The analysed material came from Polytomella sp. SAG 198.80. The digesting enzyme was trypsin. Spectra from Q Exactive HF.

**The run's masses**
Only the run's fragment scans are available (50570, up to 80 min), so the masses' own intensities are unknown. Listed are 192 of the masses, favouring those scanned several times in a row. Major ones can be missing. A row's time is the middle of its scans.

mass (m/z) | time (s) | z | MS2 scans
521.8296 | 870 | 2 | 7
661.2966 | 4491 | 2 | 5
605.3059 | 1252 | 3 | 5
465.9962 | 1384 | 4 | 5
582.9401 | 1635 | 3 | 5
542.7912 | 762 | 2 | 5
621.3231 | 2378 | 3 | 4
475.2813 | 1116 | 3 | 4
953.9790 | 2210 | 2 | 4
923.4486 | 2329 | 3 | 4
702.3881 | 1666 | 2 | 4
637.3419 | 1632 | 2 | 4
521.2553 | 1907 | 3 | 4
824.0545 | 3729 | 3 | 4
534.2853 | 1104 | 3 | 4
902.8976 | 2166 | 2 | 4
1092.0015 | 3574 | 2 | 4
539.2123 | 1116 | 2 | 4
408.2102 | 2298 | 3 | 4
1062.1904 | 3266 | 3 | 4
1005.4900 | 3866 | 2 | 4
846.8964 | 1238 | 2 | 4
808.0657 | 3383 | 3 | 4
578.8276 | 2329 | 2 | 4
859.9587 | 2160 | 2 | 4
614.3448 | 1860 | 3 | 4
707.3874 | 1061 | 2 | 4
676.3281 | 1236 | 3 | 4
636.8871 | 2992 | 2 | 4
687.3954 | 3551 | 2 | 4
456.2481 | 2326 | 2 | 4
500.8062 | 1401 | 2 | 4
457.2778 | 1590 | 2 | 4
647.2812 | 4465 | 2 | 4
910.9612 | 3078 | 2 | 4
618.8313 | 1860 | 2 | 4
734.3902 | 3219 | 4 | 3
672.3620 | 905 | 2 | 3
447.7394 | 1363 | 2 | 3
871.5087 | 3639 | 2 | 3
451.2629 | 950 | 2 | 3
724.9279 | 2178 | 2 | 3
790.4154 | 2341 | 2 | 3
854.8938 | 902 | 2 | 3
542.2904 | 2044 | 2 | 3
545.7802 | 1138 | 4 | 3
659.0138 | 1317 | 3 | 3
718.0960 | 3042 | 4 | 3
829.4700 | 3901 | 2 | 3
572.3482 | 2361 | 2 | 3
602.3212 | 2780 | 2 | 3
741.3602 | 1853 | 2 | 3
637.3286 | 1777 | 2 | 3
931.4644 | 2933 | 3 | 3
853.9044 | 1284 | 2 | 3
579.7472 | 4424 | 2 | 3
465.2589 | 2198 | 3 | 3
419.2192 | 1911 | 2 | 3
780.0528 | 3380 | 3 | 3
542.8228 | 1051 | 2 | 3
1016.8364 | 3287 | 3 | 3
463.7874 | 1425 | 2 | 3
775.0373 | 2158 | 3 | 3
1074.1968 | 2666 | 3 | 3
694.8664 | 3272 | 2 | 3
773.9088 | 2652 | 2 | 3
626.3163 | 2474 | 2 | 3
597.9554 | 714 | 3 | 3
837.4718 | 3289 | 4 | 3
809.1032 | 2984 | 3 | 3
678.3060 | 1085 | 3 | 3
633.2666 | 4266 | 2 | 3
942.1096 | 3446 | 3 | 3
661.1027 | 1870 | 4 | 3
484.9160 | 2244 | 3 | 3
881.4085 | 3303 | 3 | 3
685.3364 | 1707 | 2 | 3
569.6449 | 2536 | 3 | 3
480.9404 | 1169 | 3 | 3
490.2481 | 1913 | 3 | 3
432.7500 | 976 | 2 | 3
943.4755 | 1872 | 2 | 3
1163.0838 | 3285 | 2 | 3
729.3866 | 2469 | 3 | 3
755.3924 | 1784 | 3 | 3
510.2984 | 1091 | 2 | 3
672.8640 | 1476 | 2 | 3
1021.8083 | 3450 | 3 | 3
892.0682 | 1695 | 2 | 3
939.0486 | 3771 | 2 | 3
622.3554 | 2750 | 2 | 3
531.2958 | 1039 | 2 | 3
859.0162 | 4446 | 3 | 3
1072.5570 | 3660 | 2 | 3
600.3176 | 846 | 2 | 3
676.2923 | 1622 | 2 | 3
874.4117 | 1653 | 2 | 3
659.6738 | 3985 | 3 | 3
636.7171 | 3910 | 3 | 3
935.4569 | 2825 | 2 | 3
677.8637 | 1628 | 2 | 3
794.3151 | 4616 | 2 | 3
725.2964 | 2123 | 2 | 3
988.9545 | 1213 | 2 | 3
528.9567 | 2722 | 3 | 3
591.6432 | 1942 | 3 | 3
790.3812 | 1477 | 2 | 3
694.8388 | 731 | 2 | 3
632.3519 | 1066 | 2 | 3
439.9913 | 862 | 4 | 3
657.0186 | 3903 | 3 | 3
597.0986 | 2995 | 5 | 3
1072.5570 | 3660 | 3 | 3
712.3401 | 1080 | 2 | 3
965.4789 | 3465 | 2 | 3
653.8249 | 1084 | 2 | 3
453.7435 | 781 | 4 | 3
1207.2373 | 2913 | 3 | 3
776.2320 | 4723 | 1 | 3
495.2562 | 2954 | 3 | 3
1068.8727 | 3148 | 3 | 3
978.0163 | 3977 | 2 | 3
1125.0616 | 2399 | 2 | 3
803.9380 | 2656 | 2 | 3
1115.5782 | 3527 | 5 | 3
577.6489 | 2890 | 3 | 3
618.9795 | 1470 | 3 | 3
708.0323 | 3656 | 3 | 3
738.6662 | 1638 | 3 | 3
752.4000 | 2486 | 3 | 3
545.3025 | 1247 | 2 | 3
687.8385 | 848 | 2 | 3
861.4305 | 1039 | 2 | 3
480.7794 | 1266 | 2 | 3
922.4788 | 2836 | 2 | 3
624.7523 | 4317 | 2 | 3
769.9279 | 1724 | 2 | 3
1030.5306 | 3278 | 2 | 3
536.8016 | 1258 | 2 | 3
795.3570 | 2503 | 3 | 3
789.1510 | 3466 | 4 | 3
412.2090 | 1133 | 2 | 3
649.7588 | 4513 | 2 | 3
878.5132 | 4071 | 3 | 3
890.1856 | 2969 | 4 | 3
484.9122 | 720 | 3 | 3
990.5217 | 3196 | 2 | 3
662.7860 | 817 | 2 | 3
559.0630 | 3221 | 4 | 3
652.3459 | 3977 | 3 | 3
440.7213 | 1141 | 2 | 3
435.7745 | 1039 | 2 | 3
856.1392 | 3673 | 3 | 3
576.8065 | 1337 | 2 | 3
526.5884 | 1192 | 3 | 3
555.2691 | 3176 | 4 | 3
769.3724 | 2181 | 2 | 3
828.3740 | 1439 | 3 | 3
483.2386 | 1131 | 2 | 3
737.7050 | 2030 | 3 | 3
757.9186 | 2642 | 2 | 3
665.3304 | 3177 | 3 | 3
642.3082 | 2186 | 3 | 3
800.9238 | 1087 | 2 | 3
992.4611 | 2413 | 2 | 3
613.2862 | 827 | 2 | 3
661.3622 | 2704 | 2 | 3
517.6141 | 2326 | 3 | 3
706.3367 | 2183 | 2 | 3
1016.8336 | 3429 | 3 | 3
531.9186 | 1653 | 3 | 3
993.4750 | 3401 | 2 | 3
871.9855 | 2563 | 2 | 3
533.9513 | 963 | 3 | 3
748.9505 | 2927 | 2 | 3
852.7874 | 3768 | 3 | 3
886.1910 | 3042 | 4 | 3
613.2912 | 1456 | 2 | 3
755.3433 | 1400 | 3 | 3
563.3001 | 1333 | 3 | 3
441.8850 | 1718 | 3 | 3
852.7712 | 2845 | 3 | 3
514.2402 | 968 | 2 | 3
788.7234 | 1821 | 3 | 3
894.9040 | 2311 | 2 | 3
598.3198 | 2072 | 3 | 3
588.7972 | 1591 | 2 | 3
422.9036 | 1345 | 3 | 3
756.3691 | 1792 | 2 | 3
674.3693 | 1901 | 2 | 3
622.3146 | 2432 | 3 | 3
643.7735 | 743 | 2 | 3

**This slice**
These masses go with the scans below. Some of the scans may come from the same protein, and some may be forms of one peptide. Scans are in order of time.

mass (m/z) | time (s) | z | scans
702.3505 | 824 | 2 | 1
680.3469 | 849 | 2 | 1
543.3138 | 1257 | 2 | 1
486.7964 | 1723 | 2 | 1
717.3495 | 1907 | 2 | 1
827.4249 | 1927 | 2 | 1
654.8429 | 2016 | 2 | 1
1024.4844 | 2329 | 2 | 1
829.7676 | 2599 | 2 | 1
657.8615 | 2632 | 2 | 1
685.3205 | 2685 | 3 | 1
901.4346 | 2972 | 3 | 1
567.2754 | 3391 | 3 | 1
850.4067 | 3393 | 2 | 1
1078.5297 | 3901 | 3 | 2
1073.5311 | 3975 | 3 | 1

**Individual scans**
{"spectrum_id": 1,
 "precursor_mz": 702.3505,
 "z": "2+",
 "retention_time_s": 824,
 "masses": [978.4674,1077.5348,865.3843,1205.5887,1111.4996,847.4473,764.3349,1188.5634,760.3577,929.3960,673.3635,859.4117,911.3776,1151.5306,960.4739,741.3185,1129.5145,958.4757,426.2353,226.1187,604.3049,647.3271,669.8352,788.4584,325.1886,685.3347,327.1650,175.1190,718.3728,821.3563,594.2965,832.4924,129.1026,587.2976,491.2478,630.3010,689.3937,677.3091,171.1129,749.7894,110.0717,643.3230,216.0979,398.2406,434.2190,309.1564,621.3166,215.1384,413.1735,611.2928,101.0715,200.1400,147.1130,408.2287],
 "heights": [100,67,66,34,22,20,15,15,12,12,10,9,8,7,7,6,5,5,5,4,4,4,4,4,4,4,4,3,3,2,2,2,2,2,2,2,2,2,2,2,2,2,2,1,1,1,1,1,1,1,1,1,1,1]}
Annotated peaks: y8 = 978.4674, y9 = 1077.5348, y7 = 865.3843, y10 = 1205.5887, y6 = 764.3349, y10-17 = 1188.5634, b4 = 426.2353, int PQ = 226.1187, y5 = 604.3049, int PQV = 325.1886, b3 = 327.1650, y1 = 175.1190, y10-18^2 = 594.2965, a2 = 171.1129, a4 = 398.2406, b3-18 = 309.1564, int IT = 215.1384, Imm-Q = 101.0715, b4-18 = 408.2287
Candidate peptides:
* TPQVITC[+57.0215]NEVSR - high

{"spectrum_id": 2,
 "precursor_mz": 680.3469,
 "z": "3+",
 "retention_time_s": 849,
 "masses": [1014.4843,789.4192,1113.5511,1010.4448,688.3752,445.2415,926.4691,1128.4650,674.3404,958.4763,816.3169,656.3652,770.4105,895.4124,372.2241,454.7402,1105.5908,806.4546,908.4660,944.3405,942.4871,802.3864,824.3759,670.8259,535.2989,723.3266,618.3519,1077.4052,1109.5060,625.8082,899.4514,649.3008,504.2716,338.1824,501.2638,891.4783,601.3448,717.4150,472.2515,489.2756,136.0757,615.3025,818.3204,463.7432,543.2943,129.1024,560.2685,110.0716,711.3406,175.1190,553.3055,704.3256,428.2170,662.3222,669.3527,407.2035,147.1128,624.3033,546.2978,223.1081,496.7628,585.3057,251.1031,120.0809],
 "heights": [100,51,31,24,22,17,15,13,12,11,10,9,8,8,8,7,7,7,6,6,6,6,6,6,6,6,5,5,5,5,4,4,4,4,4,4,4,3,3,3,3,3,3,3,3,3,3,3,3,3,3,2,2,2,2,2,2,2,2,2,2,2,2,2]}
Annotated peaks: b9 = 1014.4843, y7 = 789.4192, b10 = 1113.5511, y6 = 688.3752, y8 = 926.4691, precursor-18^3 = 674.3404, b6 = 656.3652, b7 = 770.4105, y8-18^2 = 454.7402, y8-18 = 908.4660, b11^2 = 625.8082, b8 = 899.4514, y9-18^2 = 504.2716, int VHT = 338.1824, y5 = 601.3448, b4 = 472.2515, y8^2 = 463.7432, b5 = 543.2943, Imm-H = 110.0716, b13-17^2 = 711.3406, y1 = 175.1190
Candidate peptides:
* TRVDALNEDVHTSIANQR - high

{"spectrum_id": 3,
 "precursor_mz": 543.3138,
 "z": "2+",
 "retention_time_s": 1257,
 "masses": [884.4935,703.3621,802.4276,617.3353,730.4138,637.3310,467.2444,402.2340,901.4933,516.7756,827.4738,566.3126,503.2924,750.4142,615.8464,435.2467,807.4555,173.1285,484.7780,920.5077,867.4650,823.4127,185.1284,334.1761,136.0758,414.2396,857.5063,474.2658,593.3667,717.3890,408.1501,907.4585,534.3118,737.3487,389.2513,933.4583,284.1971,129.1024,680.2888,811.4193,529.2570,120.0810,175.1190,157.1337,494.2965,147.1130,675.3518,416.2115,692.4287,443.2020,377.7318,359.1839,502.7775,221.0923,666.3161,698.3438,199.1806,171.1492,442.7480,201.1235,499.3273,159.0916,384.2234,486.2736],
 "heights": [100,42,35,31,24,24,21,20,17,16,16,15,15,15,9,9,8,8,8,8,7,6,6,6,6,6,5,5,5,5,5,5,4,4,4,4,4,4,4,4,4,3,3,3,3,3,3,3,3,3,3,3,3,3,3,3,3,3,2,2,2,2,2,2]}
Annotated peaks: y7 = 703.3621, y8 = 802.4276, y4 = 402.2340, y9 = 901.4933, b2 = 185.1284, precursor-18^2 = 534.3118, b3 = 284.1971, y1-18 = 129.1024, a2 = 157.1337, y1 = 147.1130, y4-18 = 384.2234
Candidate peptides:
* ALVVSVDPTGK - high

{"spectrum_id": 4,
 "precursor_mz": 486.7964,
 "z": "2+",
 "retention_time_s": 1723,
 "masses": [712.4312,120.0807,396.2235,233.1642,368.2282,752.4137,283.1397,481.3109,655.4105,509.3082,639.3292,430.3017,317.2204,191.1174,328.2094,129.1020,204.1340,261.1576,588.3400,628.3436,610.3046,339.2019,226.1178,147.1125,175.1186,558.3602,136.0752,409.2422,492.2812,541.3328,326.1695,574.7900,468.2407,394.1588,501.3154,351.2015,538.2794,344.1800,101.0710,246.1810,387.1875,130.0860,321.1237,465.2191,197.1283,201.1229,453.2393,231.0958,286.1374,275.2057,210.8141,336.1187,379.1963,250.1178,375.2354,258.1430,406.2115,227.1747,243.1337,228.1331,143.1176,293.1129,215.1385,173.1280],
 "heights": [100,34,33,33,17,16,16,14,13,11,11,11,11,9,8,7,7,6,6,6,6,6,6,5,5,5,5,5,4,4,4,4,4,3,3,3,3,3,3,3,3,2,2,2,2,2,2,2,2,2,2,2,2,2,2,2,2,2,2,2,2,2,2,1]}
Annotated peaks: y7 = 712.4312, Imm-F = 120.0807, int LGPQ = 396.2235, a2 = 233.1642, int GPQ = 283.1397, y6 = 655.4105, int PQIIG = 509.3082, y4 = 430.3017, y3 = 317.2204, y6^2 = 328.2094, y1-18 = 129.1020, y2 = 204.1340, b2 = 261.1576, int PQI = 339.2019, int PQ = 226.1178, y1 = 147.1125, y5 = 558.3602, y5-17 = 541.3328, Imm-Q = 101.0710, y1-17 = 130.0860, int II = 227.1747
Candidate peptides:
* FLGPQIIGK - high

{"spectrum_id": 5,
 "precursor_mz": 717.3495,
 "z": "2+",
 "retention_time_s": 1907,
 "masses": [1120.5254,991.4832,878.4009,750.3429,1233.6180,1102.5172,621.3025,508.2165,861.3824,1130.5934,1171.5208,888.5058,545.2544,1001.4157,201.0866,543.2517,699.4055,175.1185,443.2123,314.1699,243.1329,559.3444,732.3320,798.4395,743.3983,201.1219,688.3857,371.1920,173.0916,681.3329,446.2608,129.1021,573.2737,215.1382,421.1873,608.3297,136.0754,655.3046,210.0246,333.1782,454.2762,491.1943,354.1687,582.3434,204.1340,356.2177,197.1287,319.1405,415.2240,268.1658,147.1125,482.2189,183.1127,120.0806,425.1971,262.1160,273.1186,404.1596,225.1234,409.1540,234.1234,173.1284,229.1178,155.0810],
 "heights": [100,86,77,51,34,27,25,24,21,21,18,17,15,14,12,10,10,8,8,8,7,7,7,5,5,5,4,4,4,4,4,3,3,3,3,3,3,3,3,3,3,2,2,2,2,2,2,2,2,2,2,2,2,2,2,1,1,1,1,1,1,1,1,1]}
Annotated peaks: y10 = 1120.5254, y9 = 991.4832, y6 = 750.3429, y10-18 = 1102.5172, int EA = 201.0866, y1 = 175.1185, b4 = 443.2123, b3 = 314.1699, b2 = 243.1329, y6-18 = 732.3320, int EV-28 = 201.1219, int AEVA = 371.1920, int EA-28 = 173.0916, a2 = 215.1382, b4-18 = 425.1971, b2-18 = 225.1234, int EV = 229.1178
Candidate peptides:
* LEAEVAAM[+15.9949]Q[+0.9840]GELR - low

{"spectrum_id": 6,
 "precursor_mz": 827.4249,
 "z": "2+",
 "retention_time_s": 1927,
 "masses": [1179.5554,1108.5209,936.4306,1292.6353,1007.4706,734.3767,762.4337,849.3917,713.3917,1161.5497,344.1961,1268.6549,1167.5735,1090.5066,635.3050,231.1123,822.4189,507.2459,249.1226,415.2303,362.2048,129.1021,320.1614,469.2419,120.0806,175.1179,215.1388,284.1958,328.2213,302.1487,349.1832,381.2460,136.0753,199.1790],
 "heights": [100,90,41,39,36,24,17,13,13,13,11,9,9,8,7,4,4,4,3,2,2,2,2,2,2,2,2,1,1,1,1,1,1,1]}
Annotated peaks: y12 = 1179.5554, y11 = 1108.5209, y9 = 936.4306, y13 = 1292.6353, y10 = 1007.4706, y7 = 734.3767, y8 = 849.3917, y12-18 = 1161.5497, b3-18 = 344.1961, y11-18 = 1090.5066, y6 = 635.3050, b2-18 = 231.1123, y5 = 507.2459, b2 = 249.1226, b3 = 362.2048, Imm-F = 120.0806, y1 = 175.1179, int TL = 215.1388, int TLL = 328.2213, y3 = 349.1832
Candidate peptides:
* FTLLATASDVQASSSR - high

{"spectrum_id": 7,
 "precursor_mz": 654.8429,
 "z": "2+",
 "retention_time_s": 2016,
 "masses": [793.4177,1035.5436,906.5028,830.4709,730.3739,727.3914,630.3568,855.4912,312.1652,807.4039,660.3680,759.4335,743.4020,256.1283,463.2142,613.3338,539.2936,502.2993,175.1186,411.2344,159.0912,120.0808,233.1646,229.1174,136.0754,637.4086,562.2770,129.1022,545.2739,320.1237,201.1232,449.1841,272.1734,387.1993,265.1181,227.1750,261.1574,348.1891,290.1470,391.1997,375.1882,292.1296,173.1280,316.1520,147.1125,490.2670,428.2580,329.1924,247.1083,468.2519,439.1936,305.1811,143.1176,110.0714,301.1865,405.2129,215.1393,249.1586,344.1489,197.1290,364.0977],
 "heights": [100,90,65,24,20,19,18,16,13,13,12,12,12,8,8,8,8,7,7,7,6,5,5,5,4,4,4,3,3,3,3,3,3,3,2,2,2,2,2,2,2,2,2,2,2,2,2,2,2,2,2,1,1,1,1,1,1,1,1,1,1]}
Annotated peaks: y6 = 793.4177, y8 = 1035.5436, y7 = 906.5028, y5 = 630.3568, b3-18 = 256.1283, y5-17 = 613.3338, y4 = 502.2993, y1 = 175.1186, int VE = 229.1174, Imm-Y = 136.0754, int VE-28 = 201.1232, y2 = 290.1470, int YQV = 391.1997, int YQ = 292.1296, int SVE = 316.1520, int IYQ = 405.2129
Candidate peptides:
* SSVEIYQVLDR - high

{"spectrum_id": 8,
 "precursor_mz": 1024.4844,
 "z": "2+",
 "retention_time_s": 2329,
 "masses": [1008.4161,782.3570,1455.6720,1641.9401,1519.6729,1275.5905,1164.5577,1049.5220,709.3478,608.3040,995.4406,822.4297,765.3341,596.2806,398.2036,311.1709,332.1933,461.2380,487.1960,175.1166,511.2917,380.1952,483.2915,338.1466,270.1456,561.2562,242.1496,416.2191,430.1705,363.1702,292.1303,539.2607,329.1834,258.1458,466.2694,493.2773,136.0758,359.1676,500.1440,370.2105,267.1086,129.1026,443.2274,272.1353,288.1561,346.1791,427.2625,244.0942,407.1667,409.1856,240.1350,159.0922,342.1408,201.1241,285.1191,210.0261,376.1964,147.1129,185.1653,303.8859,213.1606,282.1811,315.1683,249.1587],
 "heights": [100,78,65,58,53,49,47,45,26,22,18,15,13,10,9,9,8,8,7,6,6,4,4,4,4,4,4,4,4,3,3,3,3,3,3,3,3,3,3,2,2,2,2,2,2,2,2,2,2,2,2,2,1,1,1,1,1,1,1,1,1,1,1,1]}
Annotated peaks: y13-64 = 1455.6720, y13 = 1519.6729, y11-64 = 1164.5577, y10-64 = 1049.5220, y6 = 709.3478, y5 = 608.3040, y7 = 822.4297, b5-18 = 398.2036, b4-18 = 311.1709, y3 = 332.1933, y4 = 461.2380, b6-18 = 511.2917, int LSS-18 = 270.1456, b3 = 242.1496, b5 = 416.2191, b4 = 329.1834, y2-17 = 258.1458, Imm-Y = 136.0758, y1-18 = 129.1026, y4-18 = 443.2274, int LSS = 288.1561, y1 = 147.1129, y3-17 = 315.1683
Candidate peptides:
* AGLSSLYQDGSM[+15.9949]LTFEGQK - high

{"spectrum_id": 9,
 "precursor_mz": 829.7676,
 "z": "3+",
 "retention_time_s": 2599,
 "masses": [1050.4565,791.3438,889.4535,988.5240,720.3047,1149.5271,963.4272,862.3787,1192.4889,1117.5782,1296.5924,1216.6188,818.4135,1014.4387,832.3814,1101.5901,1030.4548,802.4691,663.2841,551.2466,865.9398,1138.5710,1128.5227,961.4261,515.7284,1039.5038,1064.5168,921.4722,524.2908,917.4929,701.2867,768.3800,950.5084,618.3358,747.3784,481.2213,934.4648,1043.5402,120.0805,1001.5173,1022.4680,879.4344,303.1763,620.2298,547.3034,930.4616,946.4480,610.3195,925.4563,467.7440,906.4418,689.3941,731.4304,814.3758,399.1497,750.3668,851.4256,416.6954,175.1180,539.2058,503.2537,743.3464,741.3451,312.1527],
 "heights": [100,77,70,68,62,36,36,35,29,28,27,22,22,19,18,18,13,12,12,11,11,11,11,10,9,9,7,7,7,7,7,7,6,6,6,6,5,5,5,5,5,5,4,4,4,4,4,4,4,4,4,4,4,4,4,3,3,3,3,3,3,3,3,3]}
Annotated peaks: y9 = 988.5240, y10 = 1117.5782, y7 = 802.4691, y16^2 = 865.9398, y17-17^2 = 921.4722, y8 = 917.4929, y19^2 = 1043.5402, b6-17 = 610.3195, y6 = 689.3941, y1 = 175.1180, b3-17 = 312.1527
Candidate peptides:
* QTVANLQAALDDKEADLQATLTR at M+2 - medium
* QTVANLQ[+0.9840]AALDDKEADLQATLTR at M+1 - very low
The extra dalton could be deamidation or an isotope peak.

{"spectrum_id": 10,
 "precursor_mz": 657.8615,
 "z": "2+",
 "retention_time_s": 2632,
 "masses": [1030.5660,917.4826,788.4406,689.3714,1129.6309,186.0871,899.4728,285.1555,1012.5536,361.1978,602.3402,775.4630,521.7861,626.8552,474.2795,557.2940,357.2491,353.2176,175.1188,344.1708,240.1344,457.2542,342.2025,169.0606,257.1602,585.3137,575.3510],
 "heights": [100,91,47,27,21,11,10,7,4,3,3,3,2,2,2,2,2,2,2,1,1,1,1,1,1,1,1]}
Annotated peaks: y9 = 1030.5660, y8 = 917.4826, y7 = 788.4406, b7 = 899.4728, y9-18 = 1012.5536, y1 = 175.1188, b5^2 = 342.2025
Candidate peptides:
* RQIERDTGALR - low

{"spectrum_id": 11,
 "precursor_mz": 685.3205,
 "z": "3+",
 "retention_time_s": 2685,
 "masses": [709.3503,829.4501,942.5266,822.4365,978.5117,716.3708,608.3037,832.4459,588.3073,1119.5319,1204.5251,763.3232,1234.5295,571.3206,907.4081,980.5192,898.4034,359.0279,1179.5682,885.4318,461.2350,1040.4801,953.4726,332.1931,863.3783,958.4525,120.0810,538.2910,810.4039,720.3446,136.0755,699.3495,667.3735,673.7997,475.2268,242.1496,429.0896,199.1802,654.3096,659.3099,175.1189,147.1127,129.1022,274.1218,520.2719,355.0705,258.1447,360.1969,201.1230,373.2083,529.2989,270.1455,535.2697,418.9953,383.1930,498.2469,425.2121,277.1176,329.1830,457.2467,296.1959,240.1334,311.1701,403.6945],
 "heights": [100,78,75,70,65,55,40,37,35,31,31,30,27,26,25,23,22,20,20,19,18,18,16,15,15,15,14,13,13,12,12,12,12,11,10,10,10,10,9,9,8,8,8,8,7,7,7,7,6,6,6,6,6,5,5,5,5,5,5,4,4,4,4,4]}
Against scan 8, this peptide measures about 5.99 Da heavier. Shared peaks include that scan's b3, b4, y1, y3, y4, y5, y6 and y7.
Annotated peaks: y6 = 709.3503, y7 = 822.4365, y5 = 608.3037, y13^2 = 763.3232, y11 = 1234.5295, y16-17^2 = 898.4034, y4 = 461.2350, y8 = 953.4726, y3 = 332.1931, Imm-F = 120.0810, Imm-Y = 136.0755, b3 = 242.1496, y1 = 147.1127, y1-18 = 129.1022, y2-17 = 258.1447, b6 = 529.2989, b4 = 329.1830, b4-18 = 311.1701
Candidate peptides:
* AGLSSLYQDGSMLTFEGQK + a sodium ion in place of a proton (+21.982 Da) (site open) - fairly high

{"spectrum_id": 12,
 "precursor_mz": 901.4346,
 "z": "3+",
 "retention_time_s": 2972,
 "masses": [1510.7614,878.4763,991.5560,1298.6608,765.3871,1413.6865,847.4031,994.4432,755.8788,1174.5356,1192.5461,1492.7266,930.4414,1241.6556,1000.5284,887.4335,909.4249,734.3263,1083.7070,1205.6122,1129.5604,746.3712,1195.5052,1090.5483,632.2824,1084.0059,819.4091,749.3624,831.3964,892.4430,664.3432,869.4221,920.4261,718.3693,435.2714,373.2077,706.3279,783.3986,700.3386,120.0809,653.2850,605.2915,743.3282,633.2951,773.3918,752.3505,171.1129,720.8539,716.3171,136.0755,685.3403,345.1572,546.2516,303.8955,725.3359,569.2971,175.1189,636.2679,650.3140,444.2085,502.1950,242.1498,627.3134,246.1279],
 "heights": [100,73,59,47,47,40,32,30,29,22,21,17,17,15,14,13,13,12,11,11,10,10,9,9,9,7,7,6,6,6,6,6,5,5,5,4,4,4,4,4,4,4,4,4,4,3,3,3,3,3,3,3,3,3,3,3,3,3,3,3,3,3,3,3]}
Annotated peaks: y13 = 1510.7614, y7 = 878.4763, y8 = 991.5560, y11 = 1298.6608, y6 = 765.3871, y12 = 1413.6865, b7 = 847.4031, b8 = 994.4432, y13^2 = 755.8788, b10-18 = 1174.5356, b10 = 1192.5461, y13-18 = 1492.7266, b8-64 = 930.4414, y10 = 1241.6556, b6 = 734.3263, a7 = 819.4091, y5 = 664.3432, y3 = 435.2714, a6 = 706.3279, Imm-F = 120.0809, b6-18 = 716.3171, Imm-Y = 136.0755, b3-18 = 345.1572, b9^2 = 546.2516, y9-17^2 = 569.2971, y1 = 175.1189, int ITND = 444.2085
Candidate peptides:
* FSQSFHLM[+15.9949]PTPN[+0.9840]GSYIITNDIFR - fairly high

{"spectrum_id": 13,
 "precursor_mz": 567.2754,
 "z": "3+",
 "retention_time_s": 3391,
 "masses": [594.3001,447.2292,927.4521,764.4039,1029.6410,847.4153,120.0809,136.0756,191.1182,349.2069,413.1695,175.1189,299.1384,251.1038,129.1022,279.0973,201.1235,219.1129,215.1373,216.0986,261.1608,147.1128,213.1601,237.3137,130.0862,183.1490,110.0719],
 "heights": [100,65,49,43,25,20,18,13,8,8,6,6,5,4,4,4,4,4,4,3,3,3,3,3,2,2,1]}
Annotated peaks: y5 = 594.3001, y7 = 764.4039, Imm-F = 120.0809, Imm-Y = 136.0756, a2 = 191.1182, y1 = 175.1189, int DY-28 = 251.1038, int DY = 279.0973, b2 = 219.1129, int TN = 216.0986, int FL = 261.1608
Candidate peptides:
* AFLDYYYGLFGTNR - fairly high

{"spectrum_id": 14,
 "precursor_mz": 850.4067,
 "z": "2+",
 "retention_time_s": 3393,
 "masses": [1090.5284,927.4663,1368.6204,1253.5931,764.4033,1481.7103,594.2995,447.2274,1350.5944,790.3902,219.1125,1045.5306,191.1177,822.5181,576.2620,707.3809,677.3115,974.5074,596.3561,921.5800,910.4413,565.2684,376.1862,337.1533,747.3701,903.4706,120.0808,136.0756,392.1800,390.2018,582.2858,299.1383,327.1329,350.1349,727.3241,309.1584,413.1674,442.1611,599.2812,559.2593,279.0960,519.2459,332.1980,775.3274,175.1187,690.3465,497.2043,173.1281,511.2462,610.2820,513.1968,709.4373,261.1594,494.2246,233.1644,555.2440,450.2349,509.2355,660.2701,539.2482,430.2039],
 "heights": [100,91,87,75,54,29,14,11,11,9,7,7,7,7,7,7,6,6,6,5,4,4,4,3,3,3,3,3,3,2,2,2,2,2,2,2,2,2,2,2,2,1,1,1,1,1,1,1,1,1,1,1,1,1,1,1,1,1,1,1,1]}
Same neutral mass as scan 13, at another charge and at about the same time. Shared peaks include that scan's b2, y1, y5 and y7.
Annotated peaks: y9 = 1090.5284, y8 = 927.4663, y11 = 1368.6204, b10 = 1253.5931, y7 = 764.4033, y12 = 1481.7103, y5 = 594.2995, b4 = 447.2274, y11-18 = 1350.5944, b2 = 219.1125, a2 = 191.1177, y6 = 707.3809, y8-17 = 910.4413, int FLD = 376.1862, y7-17 = 747.3701, Imm-F = 120.0808, Imm-Y = 136.0756, int LDY = 392.1800, int YY-28 = 299.1383, int YY = 327.1329, int DYY = 442.1611, int DY = 279.0960, b3 = 332.1980, y1 = 175.1187, b5 = 610.2820, int FL = 261.1594, int FL-28 = 233.1644, int LDYY = 555.2440, int FLDY = 539.2482, y4-17 = 430.2039
Candidate peptides:
* AFLDYYYGLFGTNR - high

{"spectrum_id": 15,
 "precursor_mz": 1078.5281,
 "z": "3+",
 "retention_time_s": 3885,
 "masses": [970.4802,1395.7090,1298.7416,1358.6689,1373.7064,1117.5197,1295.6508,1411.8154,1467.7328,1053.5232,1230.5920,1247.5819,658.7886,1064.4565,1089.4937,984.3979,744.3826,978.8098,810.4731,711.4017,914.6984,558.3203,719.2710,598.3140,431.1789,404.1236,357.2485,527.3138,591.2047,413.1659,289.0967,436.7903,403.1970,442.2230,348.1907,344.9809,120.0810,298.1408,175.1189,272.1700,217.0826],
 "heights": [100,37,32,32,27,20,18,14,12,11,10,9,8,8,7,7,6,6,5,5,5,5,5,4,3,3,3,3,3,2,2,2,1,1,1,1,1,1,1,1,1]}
Annotated peaks: y9 = 970.4802, y14-64 = 1395.7090, y13 = 1358.6689, y10 = 1117.5197, y10-64 = 1053.5232, y11 = 1230.5920, b9-18 = 984.3979, y7 = 744.3826, y5 = 558.3203, b6 = 719.2710, b4 = 431.1789, int DC[+57.0215]Q = 404.1236, y3 = 357.2485, b5 = 591.2047, b4-18 = 413.1659, int C[+57.0215]Q = 289.0967, int FVT = 348.1907, Imm-F = 120.0810, b3-18 = 298.1408, b2 = 217.0826
Candidate peptides:
* DTVDC[+57.0215]QPSVSGGILVFVTGALM[+15.9949]PEGESNPLK - fairly high

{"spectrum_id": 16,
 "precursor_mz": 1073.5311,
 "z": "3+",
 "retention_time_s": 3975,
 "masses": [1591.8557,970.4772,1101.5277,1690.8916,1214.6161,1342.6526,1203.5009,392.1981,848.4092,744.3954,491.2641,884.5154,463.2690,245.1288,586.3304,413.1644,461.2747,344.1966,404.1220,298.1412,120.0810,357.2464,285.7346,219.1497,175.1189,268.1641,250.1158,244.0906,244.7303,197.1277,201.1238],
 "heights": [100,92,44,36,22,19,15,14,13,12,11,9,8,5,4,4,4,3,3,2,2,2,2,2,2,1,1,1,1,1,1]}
Annotated peaks: y9 = 970.4772, y10 = 1101.5277, y11 = 1214.6161, y13 = 1342.6526, b12 = 1203.5009, y7 = 744.3954, b4-18 = 413.1644, int DC[+57.0215]Q = 404.1220, b3-18 = 298.1412, Imm-F = 120.0810, y3 = 357.2464, int TV = 201.1238
Candidate peptides:
* DTVDC[+57.0215]QPSVSGGILVFVTGALMPEGESNPLK at M+1 - low

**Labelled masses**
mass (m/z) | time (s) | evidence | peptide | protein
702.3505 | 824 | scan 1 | TPQVITC[+57.0215]NEVSR | Kinesin-like protein (A0A7S0V742)
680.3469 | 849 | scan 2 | TRVDALNEDVHTSIANQR | Kinesin-like protein (A0A7S0V742)
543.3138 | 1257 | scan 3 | ALVVSVDPTGK | S1 motif domain-containing protein (A0A7S0UUT8)
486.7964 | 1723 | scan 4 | FLGPQIIGK | NTF2-related export protein (A0A7S0V9N3)
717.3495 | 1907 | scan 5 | LEAEVAAM[+15.9949]Q[+0.9840]GELR (only a guess) | Uncharacterized protein (A0A7S0YSV0), if the peptide is right
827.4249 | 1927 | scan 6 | FTLLATASDVQASSSR | Kinesin-like protein (A0A7S0V742)
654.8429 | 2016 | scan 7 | SSVEIYQVLDR | Kinesin-like protein (A0A7S0V742)
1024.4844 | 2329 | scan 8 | AGLSSLYQDGSM[+15.9949]LTFEGQK | NTF2-related export protein (A0A7S0V9N3)
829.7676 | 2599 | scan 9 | QTVANLQAALDDKEADLQATLTR at M+2 (uncertain) | Kinesin-like protein (A0A7S0V742), if the peptide is right
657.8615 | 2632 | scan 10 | RQIERDTGALR (only a guess) | Uncharacterized protein (A0A7S0YSV0), if the peptide is right
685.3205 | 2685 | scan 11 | AGLSSLYQDGSMLTFEGQK with a sodium ion in place of a proton (+21.982 Da); the site is not settled | NTF2-related export protein (A0A7S0V9N3)
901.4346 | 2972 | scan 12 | FSQSFHLM[+15.9949]PTPN[+0.9840]GSYIITNDIFR | NTF2-related export protein (A0A7S0V9N3)
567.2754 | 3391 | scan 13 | AFLDYYYGLFGTNR | NTF2-related export protein (A0A7S0V9N3)
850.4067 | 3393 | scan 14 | AFLDYYYGLFGTNR | NTF2-related export protein (A0A7S0V9N3)
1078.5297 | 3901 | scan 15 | DTVDC[+57.0215]QPSVSGGILVFVTGALM[+15.9949]PEGESNPLK | NTF2-related export protein (A0A7S0V9N3)
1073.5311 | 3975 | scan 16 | DTVDC[+57.0215]QPSVSGGILVFVTGALMPEGESNPLK at M+1 (uncertain) | NTF2-related export protein (A0A7S0V9N3), if the peptide is right

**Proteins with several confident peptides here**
- Scans 1, 2, 6 and 7: 4 peptides of Kinesin-like protein (PPAR00522_LOCUS15796, A0A7S0V742, Polytomella parva). These scans cover residues 36-47, 199-209, 534-551 and 680-695 of its 991 residues. Scan 9 may belong here too.
- Scans 4, 8, 11, 12, 13, 14 and 15: 5 peptides of NTF2-related export protein (PPAR00522_LOCUS16793, A0A7S0V9N3, Polytomella parva). These scans cover residues 19-60 and 74-127 of its 131 residues. Scan 16 may belong here too.